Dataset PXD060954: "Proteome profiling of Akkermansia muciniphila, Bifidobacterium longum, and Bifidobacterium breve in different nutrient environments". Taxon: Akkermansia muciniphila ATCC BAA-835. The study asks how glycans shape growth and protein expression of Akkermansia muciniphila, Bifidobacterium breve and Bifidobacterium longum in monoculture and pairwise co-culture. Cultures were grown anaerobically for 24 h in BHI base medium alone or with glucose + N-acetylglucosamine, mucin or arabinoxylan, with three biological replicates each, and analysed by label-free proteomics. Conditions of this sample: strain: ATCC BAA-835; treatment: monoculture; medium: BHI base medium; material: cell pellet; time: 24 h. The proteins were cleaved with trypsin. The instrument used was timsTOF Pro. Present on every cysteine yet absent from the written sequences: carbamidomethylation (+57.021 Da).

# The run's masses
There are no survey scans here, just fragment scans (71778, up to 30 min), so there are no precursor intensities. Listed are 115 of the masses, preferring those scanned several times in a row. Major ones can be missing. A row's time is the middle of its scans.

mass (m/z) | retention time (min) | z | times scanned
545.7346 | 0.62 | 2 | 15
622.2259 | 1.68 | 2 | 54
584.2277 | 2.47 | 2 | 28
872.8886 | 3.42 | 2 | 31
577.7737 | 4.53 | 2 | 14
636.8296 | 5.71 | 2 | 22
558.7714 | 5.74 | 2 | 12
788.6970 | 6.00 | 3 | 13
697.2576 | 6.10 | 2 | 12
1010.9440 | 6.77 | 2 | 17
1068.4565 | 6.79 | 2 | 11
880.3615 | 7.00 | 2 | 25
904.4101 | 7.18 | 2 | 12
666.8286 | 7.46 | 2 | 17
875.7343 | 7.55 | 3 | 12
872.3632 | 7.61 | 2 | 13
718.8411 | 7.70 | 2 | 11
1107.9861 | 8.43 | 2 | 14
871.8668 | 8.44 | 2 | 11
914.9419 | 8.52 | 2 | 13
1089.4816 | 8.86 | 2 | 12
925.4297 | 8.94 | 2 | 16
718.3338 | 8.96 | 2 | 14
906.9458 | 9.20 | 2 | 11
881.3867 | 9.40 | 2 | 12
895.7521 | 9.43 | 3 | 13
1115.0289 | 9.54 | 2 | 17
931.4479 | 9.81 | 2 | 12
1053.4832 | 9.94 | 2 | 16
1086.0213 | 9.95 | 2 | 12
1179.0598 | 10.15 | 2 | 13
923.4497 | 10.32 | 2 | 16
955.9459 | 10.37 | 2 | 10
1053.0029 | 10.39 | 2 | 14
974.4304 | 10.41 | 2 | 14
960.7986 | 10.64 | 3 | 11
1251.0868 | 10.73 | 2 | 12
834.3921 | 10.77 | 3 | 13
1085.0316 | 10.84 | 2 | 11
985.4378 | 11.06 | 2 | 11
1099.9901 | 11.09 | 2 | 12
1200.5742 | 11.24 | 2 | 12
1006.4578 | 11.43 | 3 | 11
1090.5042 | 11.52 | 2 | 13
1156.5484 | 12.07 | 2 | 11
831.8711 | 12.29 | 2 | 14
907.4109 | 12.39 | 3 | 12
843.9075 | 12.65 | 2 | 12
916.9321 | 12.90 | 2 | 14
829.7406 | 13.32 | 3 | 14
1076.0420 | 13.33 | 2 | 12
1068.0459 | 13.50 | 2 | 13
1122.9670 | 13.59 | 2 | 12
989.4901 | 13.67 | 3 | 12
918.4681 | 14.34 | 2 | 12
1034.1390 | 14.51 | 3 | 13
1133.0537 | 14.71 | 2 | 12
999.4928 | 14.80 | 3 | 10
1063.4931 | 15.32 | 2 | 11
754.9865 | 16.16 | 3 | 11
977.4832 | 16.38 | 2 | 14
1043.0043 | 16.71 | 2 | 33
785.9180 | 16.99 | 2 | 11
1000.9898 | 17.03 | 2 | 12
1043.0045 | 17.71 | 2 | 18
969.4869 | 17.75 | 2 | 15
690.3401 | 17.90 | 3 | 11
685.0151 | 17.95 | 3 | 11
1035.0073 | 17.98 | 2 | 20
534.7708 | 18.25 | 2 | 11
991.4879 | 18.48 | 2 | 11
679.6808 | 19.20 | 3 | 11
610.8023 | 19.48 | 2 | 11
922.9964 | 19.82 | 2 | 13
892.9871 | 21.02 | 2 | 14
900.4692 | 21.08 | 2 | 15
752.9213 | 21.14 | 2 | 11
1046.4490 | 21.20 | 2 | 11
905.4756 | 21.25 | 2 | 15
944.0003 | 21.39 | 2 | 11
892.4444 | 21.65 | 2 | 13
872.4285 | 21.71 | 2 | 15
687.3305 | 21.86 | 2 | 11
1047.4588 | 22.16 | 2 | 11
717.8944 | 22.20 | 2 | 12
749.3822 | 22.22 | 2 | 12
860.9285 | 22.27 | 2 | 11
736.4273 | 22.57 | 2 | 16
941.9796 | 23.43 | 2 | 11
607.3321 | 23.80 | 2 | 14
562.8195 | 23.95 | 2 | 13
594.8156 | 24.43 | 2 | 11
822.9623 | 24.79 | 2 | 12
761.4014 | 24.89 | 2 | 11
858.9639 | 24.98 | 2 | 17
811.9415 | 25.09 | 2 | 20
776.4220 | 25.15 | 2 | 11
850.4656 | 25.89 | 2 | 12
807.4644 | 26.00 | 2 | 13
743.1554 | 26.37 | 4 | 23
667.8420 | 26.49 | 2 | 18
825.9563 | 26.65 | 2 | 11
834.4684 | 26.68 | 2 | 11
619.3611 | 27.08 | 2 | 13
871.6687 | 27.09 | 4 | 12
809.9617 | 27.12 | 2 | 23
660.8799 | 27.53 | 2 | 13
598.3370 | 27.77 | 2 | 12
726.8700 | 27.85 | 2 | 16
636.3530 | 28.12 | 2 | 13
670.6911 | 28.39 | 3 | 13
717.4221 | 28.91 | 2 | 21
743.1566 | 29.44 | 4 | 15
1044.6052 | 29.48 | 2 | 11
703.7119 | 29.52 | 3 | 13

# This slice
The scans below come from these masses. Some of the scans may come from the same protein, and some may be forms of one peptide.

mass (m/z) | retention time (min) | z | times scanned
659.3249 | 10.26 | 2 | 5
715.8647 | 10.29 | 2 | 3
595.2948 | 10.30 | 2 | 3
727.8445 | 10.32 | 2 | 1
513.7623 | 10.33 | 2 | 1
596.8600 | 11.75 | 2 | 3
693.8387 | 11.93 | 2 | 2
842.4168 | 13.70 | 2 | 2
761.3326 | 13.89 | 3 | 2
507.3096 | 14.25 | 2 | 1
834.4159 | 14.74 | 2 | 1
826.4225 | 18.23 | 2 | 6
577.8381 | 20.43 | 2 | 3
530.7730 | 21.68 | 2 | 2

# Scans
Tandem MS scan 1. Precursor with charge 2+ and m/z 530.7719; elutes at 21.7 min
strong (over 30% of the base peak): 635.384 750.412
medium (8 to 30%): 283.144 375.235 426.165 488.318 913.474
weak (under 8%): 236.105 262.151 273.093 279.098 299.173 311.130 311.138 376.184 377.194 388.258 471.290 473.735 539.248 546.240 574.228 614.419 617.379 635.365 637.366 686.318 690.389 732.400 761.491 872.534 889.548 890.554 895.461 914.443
Putative IDs:
#1 FYDFLLSR, probability 90%
Protein: Ferritin (CXU09_11895, A0A2N8IAX4)
Peak assignments:
y2: 262.151
y3: 375.235
y4: 488.318
y5: 635.384
y6: 750.412
y7: 913.474
b2: 311.138
b3: 426.165
b5: 686.318
y4-NH3: 471.290
y5-H2O: 617.379
y6-H2O: 732.400
y7-H2O: 895.461
a2: 283.144
int YD: 279.098
int DFL: 376.184
int YDFL: 539.248
Probable second peptide in the scan: AVQFLILGAK (2+, m/z 530.33): b3 299.173, y6 614.419, y7 761.491, y8 889.548

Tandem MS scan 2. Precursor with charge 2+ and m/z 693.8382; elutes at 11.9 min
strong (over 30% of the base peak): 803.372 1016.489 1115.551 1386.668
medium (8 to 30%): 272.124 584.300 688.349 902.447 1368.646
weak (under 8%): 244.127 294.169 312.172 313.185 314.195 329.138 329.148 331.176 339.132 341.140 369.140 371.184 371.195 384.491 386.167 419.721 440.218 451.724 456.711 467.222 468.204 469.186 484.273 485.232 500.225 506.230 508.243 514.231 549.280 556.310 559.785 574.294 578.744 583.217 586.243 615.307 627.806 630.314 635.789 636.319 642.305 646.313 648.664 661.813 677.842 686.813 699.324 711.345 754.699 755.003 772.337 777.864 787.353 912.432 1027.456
Putative IDs:
#1 DGVVNVDGGYVHR, probability 99%
Protein: D,D-heptose 1,7-bisphosphate phosphatase (Amuc_0413, B2UND9)
Peak assignments:
y2: 312.172
y6: 688.349
y7: 803.372
y8: 902.447
y8++: 451.724
y9: 1016.489
y10: 1115.551
y12++: 636.319
b3: 272.124
b4: 371.195
b5: 485.232
b6: 584.300
b7: 699.324
y9-NH3++: 500.225
y10-H2O++: 549.280
y12-NH3++: 627.806
b5-H2O: 467.222
b5-NH3: 468.204
a3: 244.127
parent: 1386.668
int VVN: 313.185
int NVDG: 386.167

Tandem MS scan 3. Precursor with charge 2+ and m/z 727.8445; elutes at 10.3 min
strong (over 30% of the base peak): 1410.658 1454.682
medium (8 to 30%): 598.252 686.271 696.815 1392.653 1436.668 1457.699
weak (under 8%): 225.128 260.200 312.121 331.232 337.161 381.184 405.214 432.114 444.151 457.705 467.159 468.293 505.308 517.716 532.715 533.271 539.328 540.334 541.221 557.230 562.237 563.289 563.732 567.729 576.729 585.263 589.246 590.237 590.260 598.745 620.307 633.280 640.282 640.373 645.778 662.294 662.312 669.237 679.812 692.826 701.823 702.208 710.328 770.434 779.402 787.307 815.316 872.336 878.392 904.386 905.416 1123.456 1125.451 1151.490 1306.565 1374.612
Putative IDs:
#1 IQYQEETAHALK, carrying an aluminium ion in place of three protons (+23.958 Da) at an undetermined site, probability 90%
Protein: Ferritin (CXU09_11895, A0A2N8IAX4)
Peak assignments:
y2: 260.200
y3: 331.232
y4: 468.293
y5: 539.328
y6: 640.373
b3: 405.214
b4: 533.271
b5: 686.271
b6: 815.316
b10++: 598.252
y11-H2O++: 662.294
b5-NH3: 669.237
b10-H2O++: 589.246
b11-H2O++: 645.778
parent: 1454.682

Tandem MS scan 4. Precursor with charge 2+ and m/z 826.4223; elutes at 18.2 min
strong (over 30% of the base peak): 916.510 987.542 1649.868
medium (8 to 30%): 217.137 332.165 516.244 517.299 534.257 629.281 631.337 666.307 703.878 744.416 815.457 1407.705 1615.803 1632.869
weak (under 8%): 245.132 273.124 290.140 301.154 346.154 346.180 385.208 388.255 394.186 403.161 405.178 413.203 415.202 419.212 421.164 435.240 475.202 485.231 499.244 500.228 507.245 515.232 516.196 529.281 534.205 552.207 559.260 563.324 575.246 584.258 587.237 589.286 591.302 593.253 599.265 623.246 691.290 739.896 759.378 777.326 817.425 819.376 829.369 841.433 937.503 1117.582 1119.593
Putative IDs:
#1 MISTTMATALNEQIK, probability 99%
Protein: Ferritin (CXU09_11895, A0A2N8IAX4)
Peak assignments:
y3: 388.255
y4: 517.299
y5: 631.337
y6: 744.416
y7: 815.457
y8: 916.510
y9: 987.542
y13: 1407.705
b2: 245.132
b3: 332.165
b5: 534.257
b4-H2O: 415.202
b5-H2O: 516.244
b8-H2O: 819.376
a2: 217.137
parent-H2O++: 817.425
int TTMA: 405.178
int LNEQ: 485.231

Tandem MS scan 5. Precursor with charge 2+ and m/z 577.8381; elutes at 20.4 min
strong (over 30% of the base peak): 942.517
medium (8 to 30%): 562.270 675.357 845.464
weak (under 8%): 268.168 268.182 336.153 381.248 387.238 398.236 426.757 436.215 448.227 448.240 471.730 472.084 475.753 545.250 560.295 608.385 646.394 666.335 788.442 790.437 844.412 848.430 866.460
Putative IDs:
#1 LVPGILNLCR, probability 99%
Protein: D,D-heptose 1,7-bisphosphate phosphatase (Amuc_0413, B2UND9)
Peak assignments:
y4: 562.270
y5: 675.357
y6: 788.442
y7: 845.464
y8: 942.517
y4-NH3: 545.250
int PGIL: 381.248
int GILN: 398.236

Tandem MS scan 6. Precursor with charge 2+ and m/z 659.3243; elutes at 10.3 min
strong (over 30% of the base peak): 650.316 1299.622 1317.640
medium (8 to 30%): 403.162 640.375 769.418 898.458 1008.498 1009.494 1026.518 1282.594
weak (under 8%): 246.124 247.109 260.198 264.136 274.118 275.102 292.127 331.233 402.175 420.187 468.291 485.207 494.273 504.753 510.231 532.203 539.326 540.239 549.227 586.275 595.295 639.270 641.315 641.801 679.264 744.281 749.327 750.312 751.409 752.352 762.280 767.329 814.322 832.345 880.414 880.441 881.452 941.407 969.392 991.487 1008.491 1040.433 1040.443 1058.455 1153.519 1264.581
Against scan 3, this peptide measures about 137.04 Da lighter. Shared peaks include that scan's y2, y3, y4, y5 and y6. Shifted by that mass: that scan's b5 to 549.227 (b4 here).
Putative IDs:
#1 QYQEETAHALK, probability 99%
Protein: Ferritin (CXU09_11895, A0A2N8IAX4)
Peak assignments:
y2: 260.198
y3: 331.233
y4: 468.291
y5: 539.326
y6: 640.375
y7: 769.418
y8: 898.458
y9: 1026.518
y10++: 595.295
b2: 292.127
b3: 420.187
b4: 549.227
b9: 1058.455
b10++: 586.275
y7-H2O: 751.409
y8-H2O: 880.441
y9-H2O: 1008.498
y9-NH3: 1009.494
y9-H2O++: 504.753
b2-H2O: 274.118
b2-NH3: 275.102
b3-H2O: 402.175
b3-NH3: 403.162
b4-NH3: 532.203
b7-H2O: 832.345
b8-H2O: 969.392
b8-H2O++: 485.207
b9-H2O: 1040.443
b10-H2O: 1153.519
a2: 264.136
parent-H2O++: 650.316
parent: 1317.640

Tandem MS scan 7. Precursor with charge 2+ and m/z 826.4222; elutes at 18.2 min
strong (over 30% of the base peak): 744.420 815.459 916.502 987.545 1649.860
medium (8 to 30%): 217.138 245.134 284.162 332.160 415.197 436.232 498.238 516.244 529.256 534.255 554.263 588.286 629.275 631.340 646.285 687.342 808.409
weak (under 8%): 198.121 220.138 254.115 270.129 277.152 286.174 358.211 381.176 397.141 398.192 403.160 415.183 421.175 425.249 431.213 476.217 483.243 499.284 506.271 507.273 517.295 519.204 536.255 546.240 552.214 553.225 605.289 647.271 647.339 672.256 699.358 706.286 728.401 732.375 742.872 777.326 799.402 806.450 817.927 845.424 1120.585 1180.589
The same precursor as scan 4 and at about the same time. Shared peaks include scan 4's b3, b5, y4, y5, y6, y7, y8 and y9.
Putative IDs:
#1 MISTTMATALNEQIK, probability 99%
Protein: Ferritin (CXU09_11895, A0A2N8IAX4)
Peak assignments:
y4: 517.295
y5: 631.340
y6: 744.420
y7: 815.459
y8: 916.502
y9: 987.545
b2: 245.134
b3: 332.160
b5: 534.255
y4-H2O: 499.284
b4-H2O: 415.197
b5-H2O: 516.244
a2: 217.138
int TAL: 286.174
int STTM: 421.175

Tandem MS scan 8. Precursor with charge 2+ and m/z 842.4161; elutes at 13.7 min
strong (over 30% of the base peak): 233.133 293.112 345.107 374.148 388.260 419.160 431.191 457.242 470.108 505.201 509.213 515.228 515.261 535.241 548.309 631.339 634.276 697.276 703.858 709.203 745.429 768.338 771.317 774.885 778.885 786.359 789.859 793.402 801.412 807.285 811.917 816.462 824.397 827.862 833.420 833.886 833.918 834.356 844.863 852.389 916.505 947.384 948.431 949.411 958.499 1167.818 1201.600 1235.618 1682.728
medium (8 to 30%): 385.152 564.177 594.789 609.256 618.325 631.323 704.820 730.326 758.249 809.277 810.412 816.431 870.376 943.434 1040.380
Against scan 4, this peptide measures about 31.99 Da heavier. The peaks in common include scan 4's y3, y5 and y8.
Putative IDs:
#1 M(ox)ISTTM(ox)ATALNEQIK, probability 90%
Protein: Ferritin (CXU09_11895, A0A2N8IAX4)
Peak assignments:
y3: 388.260
y5: 631.339
y8: 916.505
y11: 1235.618
y11++: 618.325
b6: 697.276
b7: 768.338
y13-NH3++: 703.858
b4-H2O: 431.191
a2: 233.133
parent-CH4SO++: 810.412
parent-H2O++: 833.420
parent-NH3++: 833.918

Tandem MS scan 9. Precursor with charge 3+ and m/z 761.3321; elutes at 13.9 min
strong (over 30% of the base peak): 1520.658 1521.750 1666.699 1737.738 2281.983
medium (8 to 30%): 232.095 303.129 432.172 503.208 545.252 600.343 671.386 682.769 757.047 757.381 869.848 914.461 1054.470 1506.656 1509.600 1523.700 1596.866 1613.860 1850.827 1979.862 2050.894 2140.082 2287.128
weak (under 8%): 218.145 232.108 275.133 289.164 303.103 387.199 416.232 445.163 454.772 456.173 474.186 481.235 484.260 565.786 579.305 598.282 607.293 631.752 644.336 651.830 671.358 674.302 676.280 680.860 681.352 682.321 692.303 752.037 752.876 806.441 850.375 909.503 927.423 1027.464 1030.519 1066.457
Putative IDs:
#1 SSGAEIAGVFHCPSADDGHPDR, probability 90%
Protein: D,D-heptose 1,7-bisphosphate phosphatase (Amuc_0413, B2UND9)
Peak assignments:
y3: 387.199
y10: 1066.457
y15: 1666.699
y16: 1737.738
y17: 1850.827
y18: 1979.862
y19: 2050.894
y20++: 1054.470
b3: 232.095
b4: 303.129
b5: 432.172
b6: 545.252
b7-H2O: 598.282
a4: 275.133
parent: 2281.983
int FHC: 445.163

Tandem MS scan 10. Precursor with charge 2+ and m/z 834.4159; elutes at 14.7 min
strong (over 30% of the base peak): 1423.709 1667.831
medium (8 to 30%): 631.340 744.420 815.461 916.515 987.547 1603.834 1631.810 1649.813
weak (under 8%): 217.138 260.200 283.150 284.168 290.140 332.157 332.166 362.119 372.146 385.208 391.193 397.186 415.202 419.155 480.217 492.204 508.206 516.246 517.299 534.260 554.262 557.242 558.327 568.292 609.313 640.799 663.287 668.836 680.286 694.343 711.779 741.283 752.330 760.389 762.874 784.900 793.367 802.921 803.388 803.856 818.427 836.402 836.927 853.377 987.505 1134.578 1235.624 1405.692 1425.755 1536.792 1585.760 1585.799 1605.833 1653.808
Relative to scan 8, this peptide measures about 16.00 Da lighter. Recurring here: that scan's y5, y8 and y11. Shifted by that mass: scan 8's b7 to 752.330.
Putative IDs:
#1 MISTTM(ox)ATALNEQIK, probability 99%
Protein: Ferritin (CXU09_11895, A0A2N8IAX4)
Peak assignments:
y2: 260.200
y4: 517.299
y5: 631.340
y6: 744.420
y7: 815.461
y8: 916.515
y9: 987.547
y10: 1134.578
y11: 1235.624
y12++: 668.836
y13: 1423.709
y14: 1536.792
b3: 332.166
b5: 534.260
b7: 752.330
b8: 853.377
y11-H2O++: 609.313
y13-H2O: 1405.692
y14-NH3++: 760.389
b4-H2O: 415.202
b5-H2O: 516.246
b6-H2O: 663.287
a2: 217.138
parent: 1667.831

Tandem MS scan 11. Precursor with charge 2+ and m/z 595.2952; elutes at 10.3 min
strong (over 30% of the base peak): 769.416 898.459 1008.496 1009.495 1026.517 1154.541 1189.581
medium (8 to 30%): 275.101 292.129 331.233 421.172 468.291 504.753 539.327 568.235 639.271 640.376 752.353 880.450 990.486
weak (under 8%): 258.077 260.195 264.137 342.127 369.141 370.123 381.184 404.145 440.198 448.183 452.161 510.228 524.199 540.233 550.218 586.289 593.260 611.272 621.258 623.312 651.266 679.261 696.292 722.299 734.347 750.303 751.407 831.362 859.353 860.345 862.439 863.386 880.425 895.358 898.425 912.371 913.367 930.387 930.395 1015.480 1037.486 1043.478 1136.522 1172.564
Compared with scan 6, the neutral mass is about 128.06 Da lighter. The peaks in common include scan 6's y2, y3, y4, y5, y6, y7, y8 and y9. Moved by the same mass: that scan's b3 to 292.129 (b2 here), b4 to 421.172 (b3 here), b9 to 930.395 (b8 here).
Putative IDs:
#1 YQEETAHALK, probability 99%
Protein: Ferritin (CXU09_11895, A0A2N8IAX4)
Peak assignments:
y2: 260.195
y3: 331.233
y4: 468.291
y5: 539.327
y6: 640.376
y7: 769.416
y8: 898.459
y9: 1026.517
b2: 292.129
b3: 421.172
b4: 550.218
b5: 651.266
b6: 722.299
b7: 859.353
b8: 930.395
b9: 1043.478
y7-H2O: 751.407
y8-H2O: 880.450
y9-H2O: 1008.496
y9-NH3: 1009.495
y9-H2O++: 504.753
b2-NH3: 275.101
b3-NH3: 404.145
b8-H2O: 912.371
b8-NH3: 913.367
a2: 264.137
a7: 831.362
a9: 1015.480
parent-H2O++: 586.289
parent: 1189.581
int TAHA: 381.184

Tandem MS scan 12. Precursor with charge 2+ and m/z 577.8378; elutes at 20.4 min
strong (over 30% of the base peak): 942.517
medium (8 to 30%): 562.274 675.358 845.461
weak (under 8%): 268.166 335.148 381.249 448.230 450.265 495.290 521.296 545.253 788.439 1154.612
The same precursor as scan 5 and at about the same time. Recurring here: scan 5's y4, y5, y6, y7 and y8.
Putative IDs:
#1 LVPGILNLCR, probability 99%
Protein: D,D-heptose 1,7-bisphosphate phosphatase (Amuc_0413, B2UND9)
Peak assignments:
y2: 335.148
y3: 448.230
y4: 562.274
y5: 675.358
y6: 788.439
y7: 845.461
y8: 942.517
y9++: 521.296
y4-NH3: 545.253
int PGI: 268.166
int PGIL: 381.249
int PGILN: 495.290

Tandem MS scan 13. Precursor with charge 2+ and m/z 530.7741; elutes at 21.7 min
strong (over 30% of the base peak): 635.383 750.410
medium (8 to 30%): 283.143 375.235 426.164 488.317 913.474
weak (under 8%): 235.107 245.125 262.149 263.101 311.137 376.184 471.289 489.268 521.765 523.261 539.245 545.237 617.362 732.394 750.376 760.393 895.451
Same precursor as scan 1 and at about the same time. Shared peaks include that scan's b2, b3, y2, y3, y4, y5, y6 and y7.
Putative IDs:
#1 FYDFLLSR, probability 99%
Protein: Ferritin (CXU09_11895, A0A2N8IAX4)
Peak assignments:
y2: 262.149
y3: 375.235
y4: 488.317
y5: 635.383
y6: 750.410
y7: 913.474
b2: 311.137
b3: 426.164
y2-NH3: 245.125
y4-NH3: 471.289
y6-H2O: 732.394
a2: 283.143
parent-H2O++: 521.765
int DF-CO: 235.107
int DF: 263.101
int DFL: 376.184
int DFLL: 489.268
int YDFL: 539.245

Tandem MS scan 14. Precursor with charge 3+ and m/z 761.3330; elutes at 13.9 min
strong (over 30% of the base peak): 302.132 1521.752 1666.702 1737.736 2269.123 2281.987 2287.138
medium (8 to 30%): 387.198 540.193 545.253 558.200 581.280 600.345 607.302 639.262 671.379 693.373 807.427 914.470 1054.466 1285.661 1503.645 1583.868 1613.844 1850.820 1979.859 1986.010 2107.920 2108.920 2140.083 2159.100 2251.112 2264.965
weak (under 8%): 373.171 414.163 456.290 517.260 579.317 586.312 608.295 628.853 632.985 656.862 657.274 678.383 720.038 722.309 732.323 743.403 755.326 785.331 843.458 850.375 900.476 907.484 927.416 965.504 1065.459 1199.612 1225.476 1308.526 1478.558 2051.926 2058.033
Same precursor as scan 9 and at about the same time. The peaks in common include scan 9's b6, y3, y15, y16, y17, y18 and y20++.
Putative IDs:
#1 SSGAEIAGVFHCPSADDGHPDR, probability 90%
Protein: D,D-heptose 1,7-bisphosphate phosphatase (Amuc_0413, B2UND9)
Peak assignments:
y3: 387.198
y5: 581.280
y15: 1666.702
y16: 1737.736
y17: 1850.820
y18: 1979.859
y20: 2107.920
y20++: 1054.466
y21+++: 732.323
b6: 545.253
b5-H2O: 414.163
a6: 517.260
parent-H2O+++: 755.326
parent: 2281.987
y20 13C: 2108.920

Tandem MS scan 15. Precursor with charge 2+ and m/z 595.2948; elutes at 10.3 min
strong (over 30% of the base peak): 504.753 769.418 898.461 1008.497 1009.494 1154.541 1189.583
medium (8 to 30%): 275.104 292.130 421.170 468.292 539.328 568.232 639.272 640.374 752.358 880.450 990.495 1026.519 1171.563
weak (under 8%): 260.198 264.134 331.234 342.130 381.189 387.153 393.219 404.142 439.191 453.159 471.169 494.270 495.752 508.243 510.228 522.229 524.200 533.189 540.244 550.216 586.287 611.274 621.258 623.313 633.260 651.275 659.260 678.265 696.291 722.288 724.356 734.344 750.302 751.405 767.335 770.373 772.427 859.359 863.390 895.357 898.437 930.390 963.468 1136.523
The same precursor as scan 11 and at about the same time. Shared peaks include scan 11's y2, y3, y4, y5, y6, y7, y8 and y9.
Putative IDs:
#1 YQEETAHALK, probability 99%
Protein: Ferritin (CXU09_11895, A0A2N8IAX4)
Peak assignments:
y2: 260.198
y3: 331.234
y4: 468.292
y5: 539.328
y6: 640.374
y7: 769.418
y8: 898.461
y9: 1026.519
b2: 292.130
b3: 421.170
b4: 550.216
b6: 722.288
b7: 859.359
b8: 930.390
y7-H2O: 751.405
y8-H2O: 880.450
y9-H2O: 1008.497
y9-NH3: 1009.494
y9-H2O++: 504.753
b2-NH3: 275.104
b3-NH3: 404.142
b4-NH3: 533.189
b5-H2O: 633.260
a2: 264.134
parent-H2O++: 586.287
parent: 1189.583
int TAHA: 381.189
int QEE: 387.153
int ETAH: 439.191

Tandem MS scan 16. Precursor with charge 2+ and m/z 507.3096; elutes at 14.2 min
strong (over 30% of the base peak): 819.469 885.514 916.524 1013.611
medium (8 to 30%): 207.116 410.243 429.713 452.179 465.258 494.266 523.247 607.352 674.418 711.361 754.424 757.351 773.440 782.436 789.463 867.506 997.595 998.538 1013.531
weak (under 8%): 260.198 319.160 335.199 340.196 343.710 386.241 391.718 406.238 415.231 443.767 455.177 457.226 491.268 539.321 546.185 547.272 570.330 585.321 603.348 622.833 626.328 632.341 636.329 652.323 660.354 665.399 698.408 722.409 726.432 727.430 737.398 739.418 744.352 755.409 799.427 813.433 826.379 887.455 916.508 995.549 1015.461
Putative IDs:
#1 KPNPGLFLK, probability 99%
Protein: D,D-heptose 1,7-bisphosphate phosphatase (Amuc_0413, B2UND9)
Peak assignments:
y2: 260.198
y6: 674.418
y8: 885.514
b3: 340.196
b5: 494.266
b6: 607.352
b7: 754.424
b8: 867.506
b7-NH3: 737.398
parent: 1013.611

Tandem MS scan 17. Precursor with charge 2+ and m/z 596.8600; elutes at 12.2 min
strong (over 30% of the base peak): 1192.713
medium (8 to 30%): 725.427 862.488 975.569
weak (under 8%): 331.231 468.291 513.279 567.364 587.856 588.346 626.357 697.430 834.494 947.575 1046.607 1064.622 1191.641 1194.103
Putative IDs:
#1 RINELVHLAK, probability 99%
Protein: Ferritin (CXU09_11895, A0A2N8IAX4)
Peak assignments:
y3: 331.231
y4: 468.291
y5: 567.364
b4: 513.279
b5: 626.357
b6: 725.427
b7: 862.488
b8: 975.569
b9: 1046.607
a6: 697.430
a7: 834.494
a8: 947.575
parent-H2O++: 587.856
parent-NH3++: 588.346
parent: 1192.713

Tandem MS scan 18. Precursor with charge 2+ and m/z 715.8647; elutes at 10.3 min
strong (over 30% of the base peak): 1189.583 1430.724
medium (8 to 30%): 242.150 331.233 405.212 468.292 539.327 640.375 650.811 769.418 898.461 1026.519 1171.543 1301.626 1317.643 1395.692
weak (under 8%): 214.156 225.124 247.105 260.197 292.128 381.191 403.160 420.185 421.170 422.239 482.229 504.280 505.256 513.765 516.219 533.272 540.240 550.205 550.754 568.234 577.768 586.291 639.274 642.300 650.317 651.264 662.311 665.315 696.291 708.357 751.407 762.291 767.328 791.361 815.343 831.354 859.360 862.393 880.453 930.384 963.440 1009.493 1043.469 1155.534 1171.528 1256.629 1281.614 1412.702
Compared with scan 3, the neutral mass is about 23.96 Da lighter. Recurring here: scan 3's b3, b4, y2, y3, y4, y5 and y6. Shifted by that mass: scan 3's b5 to 662.311, b6 to 791.361.
Putative IDs:
#1 IQYQEETAHALK, probability 99%
Protein: Ferritin (CXU09_11895, A0A2N8IAX4)
Peak assignments:
y2: 260.197
y3: 331.233
y4: 468.292
y5: 539.327
y6: 640.375
y7: 769.418
y8: 898.461
y9: 1026.519
y9++: 513.765
y10: 1189.583
y11: 1317.643
b2: 242.150
b3: 405.212
b4: 533.272
b5: 662.311
b6: 791.361
b8: 963.440
b9++: 550.754
b10: 1171.543
y7-H2O: 751.407
y8-H2O: 880.453
y9-NH3: 1009.493
y9-NH3++: 505.256
y10-H2O++: 586.291
y11-H2O++: 650.317
y11-NH3++: 650.811
b2-NH3: 225.124
a2: 214.156
parent: 1430.724
int QY: 292.128
int YQE-H2O: 403.160
int QYQ: 420.185
int YQE: 421.170

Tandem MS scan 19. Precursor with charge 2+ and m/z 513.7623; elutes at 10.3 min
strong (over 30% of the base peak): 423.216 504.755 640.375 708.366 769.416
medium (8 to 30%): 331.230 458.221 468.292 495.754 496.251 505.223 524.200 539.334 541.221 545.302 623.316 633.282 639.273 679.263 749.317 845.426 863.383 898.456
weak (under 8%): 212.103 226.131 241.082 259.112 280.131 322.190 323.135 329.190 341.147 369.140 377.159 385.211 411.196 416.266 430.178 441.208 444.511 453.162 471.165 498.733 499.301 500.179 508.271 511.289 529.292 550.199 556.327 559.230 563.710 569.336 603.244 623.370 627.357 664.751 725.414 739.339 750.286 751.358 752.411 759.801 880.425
Against scan 15, this peptide measures about 163.07 Da lighter. Shared peaks include scan 15's y3, y4, y5, y6, y7 and y8. Moved by the same mass: that scan's b6 to 559.230 (b5 here).
Putative IDs:
#1 QEETAHALK, probability 99%
Protein: Ferritin (CXU09_11895, A0A2N8IAX4)
Peak assignments:
y3: 331.230
y4: 468.292
y5: 539.334
y6: 640.375
y7: 769.416
y7++: 385.211
y8: 898.456
b5: 559.230
b8: 880.425
b2-NH3: 241.082
b3-H2O: 369.140
b4-NH3: 471.165
b5-H2O: 541.221
b6-NH3: 679.263
b7-H2O: 749.317
b8-NH3: 863.383
parent-H2O++: 504.755

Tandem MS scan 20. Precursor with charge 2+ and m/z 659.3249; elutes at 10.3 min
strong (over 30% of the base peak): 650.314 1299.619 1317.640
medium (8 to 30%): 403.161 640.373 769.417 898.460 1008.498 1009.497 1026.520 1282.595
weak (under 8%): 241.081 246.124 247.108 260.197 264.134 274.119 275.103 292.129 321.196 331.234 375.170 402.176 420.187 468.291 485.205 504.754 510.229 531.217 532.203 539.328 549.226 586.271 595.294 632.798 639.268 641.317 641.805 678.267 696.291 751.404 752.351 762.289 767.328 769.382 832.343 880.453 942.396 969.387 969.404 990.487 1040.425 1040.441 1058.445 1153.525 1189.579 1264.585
Same precursor as scan 6 and at about the same time. Shared peaks include scan 6's y3, y4, y5, y6, y7, y8, y9 and y10++.
Putative IDs:
#1 QYQEETAHALK, probability 99%
Protein: Ferritin (CXU09_11895, A0A2N8IAX4)
Peak assignments:
y2: 260.197
y3: 331.234
y4: 468.291
y5: 539.328
y6: 640.373
y7: 769.417
y8: 898.460
y9: 1026.520
y10: 1189.579
y10++: 595.294
b2: 292.129
b3: 420.187
b4: 549.226
b5: 678.267
b9: 1058.445
b10++: 586.271
y7-H2O: 751.404
y8-H2O: 880.453
y9-H2O: 1008.498
y9-NH3: 1009.497
y9-H2O++: 504.754
b2-H2O: 274.119
b2-NH3: 275.103
b3-H2O: 402.176
b3-NH3: 403.161
b4-H2O: 531.217
b4-NH3: 532.203
b6-NH3: 762.289
b7-H2O: 832.343
b8-H2O: 969.404
b8-H2O++: 485.205
b9-H2O: 1040.441
b10-H2O: 1153.525
a2: 264.134
parent-H2O++: 650.314
parent: 1317.640

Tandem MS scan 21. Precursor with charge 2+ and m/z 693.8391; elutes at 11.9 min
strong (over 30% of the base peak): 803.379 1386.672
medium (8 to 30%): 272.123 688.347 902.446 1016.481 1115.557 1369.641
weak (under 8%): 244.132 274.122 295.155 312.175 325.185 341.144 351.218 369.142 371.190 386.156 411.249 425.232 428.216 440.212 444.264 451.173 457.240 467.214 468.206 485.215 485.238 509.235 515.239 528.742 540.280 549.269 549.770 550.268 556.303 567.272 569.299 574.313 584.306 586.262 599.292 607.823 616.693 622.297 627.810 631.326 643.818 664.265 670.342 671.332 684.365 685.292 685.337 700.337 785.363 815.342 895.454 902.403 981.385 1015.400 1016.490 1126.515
Same precursor as scan 2 and at about the same time. The peaks in common include scan 2's b5, b6, y2, y6, y7, y8, y9 and y10.
Putative IDs:
#1 DGVVNVDGGYVHR, probability 99%
Protein: D,D-heptose 1,7-bisphosphate phosphatase (Amuc_0413, B2UND9)
Peak assignments:
y2: 312.175
y3: 411.249
y4: 574.313
y5: 631.326
y6: 688.347
y7: 803.379
y8: 902.446
y9: 1016.490
y10: 1115.557
y11++: 607.823
b3: 272.123
b4: 371.190
b5: 485.238
b6: 584.306
y2-NH3: 295.155
y4-H2O: 556.303
y6-NH3: 671.332
y7-H2O: 785.363
y10-H2O++: 549.269
y10-NH3++: 549.770
y11-NH3++: 599.292
y12-NH3++: 627.810
b5-NH3: 468.206
b6-NH3: 567.272
a3: 244.132
a5: 457.240
parent-NH3++: 685.337
parent: 1386.672
int VNVD: 428.216

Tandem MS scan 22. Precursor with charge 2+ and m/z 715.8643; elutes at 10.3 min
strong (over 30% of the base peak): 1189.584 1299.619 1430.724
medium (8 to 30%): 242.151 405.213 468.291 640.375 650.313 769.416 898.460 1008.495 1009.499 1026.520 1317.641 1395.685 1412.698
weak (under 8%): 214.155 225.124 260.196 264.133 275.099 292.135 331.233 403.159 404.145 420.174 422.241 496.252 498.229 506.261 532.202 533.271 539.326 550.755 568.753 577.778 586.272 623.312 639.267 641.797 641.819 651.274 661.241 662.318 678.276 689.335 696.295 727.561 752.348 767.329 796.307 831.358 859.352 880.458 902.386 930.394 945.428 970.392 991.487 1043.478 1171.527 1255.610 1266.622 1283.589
Same precursor as scan 18 and at about the same time. The peaks in common include that scan's y4, y5, y6, y7, y8, y9, y10 and y11.
Putative IDs:
#1 IQYQEETAHALK, probability 99%
Protein: Ferritin (CXU09_11895, A0A2N8IAX4)
Peak assignments:
y2: 260.196
y3: 331.233
y4: 468.291
y5: 539.326
y6: 640.375
y7: 769.416
y8: 898.460
y9: 1026.520
y10: 1189.584
y11: 1317.641
b2: 242.151
b3: 405.213
b4: 533.271
b5: 662.318
b9++: 550.755
b10: 1171.527
b10++: 586.272
y8-H2O: 880.458
y9-NH3: 1009.499
y11-H2O: 1299.619
y11-H2O++: 650.313
b2-NH3: 225.124
b8-H2O: 945.428
a2: 214.155
parent: 1430.724

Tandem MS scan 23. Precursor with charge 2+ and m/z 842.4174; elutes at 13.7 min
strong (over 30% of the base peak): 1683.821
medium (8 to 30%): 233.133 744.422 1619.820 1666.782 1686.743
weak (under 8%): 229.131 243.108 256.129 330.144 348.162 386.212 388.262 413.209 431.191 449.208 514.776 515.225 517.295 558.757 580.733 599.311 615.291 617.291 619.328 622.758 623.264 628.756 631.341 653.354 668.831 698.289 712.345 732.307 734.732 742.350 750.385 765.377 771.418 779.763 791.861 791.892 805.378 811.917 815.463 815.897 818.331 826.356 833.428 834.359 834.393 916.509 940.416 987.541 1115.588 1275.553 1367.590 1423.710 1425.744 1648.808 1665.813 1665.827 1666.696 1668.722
Same precursor as scan 8 and at about the same time. The peaks in common include scan 8's y3, y5 and y8.
Putative IDs:
#1 M(ox)ISTTM(ox)ATALNEQIK, probability 99%
Protein: Ferritin (CXU09_11895, A0A2N8IAX4)
Peak assignments:
y3: 388.262
y4: 517.295
y5: 631.341
y6: 744.422
y7: 815.463
y8: 916.509
y9: 987.541
y12++: 668.831
y13: 1423.710
y13++: 712.345
b3: 348.162
b4: 449.208
b9: 940.416
b3-H2O: 330.144
b4-H2O: 431.191
b8-CH4SO: 805.378
a2: 233.133
parent-H2O++: 833.428
parent: 1683.821

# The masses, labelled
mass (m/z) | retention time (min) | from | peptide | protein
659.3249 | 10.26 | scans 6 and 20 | QYQEETAHALK | Ferritin (A0A2N8IAX4)
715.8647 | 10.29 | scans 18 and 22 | IQYQEETAHALK | Ferritin (A0A2N8IAX4)
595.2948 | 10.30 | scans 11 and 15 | YQEETAHALK | Ferritin (A0A2N8IAX4)
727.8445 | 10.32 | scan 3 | IQYQEETAHALK with an aluminium ion in place of three protons (+23.958 Da); the site is not settled | Ferritin (A0A2N8IAX4)
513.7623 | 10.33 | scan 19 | QEETAHALK | Ferritin (A0A2N8IAX4)
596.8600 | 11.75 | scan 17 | RINELVHLAK | Ferritin (A0A2N8IAX4)
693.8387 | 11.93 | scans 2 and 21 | DGVVNVDGGYVHR | D,D-heptose 1,7-bisphosphate phosphatase (B2UND9)
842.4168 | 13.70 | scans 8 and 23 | M(ox)ISTTM(ox)ATALNEQIK | Ferritin (A0A2N8IAX4)
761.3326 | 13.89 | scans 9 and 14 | SSGAEIAGVFHCPSADDGHPDR | D,D-heptose 1,7-bisphosphate phosphatase (B2UND9)
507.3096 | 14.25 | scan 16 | KPNPGLFLK | D,D-heptose 1,7-bisphosphate phosphatase (B2UND9)
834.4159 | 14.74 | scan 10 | MISTTM(ox)ATALNEQIK | Ferritin (A0A2N8IAX4)
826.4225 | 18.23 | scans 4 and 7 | MISTTMATALNEQIK | Ferritin (A0A2N8IAX4)
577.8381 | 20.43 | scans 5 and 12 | LVPGILNLCR | D,D-heptose 1,7-bisphosphate phosphatase (B2UND9)
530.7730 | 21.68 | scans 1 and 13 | FYDFLLSR | Ferritin (A0A2N8IAX4)

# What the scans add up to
- Scans 1, 3, 4, 6, 7, 8, 10, 11, 13, 15, 17, 18, 19, 20, 22 and 23: 7 peptides of Ferritin (CXU09_11895, A0A2N8IAX4). These scans cover residues 1-15, 45-64 and 100-109 of its 169 residues.
- Scans 2, 5, 9, 12, 14, 16 and 21: 4 peptides of D,D-heptose 1,7-bisphosphate phosphatase (Amuc_0413, B2UND9). These scans cover residues 11-23, 29-38 and 79-109 of its 168 residues.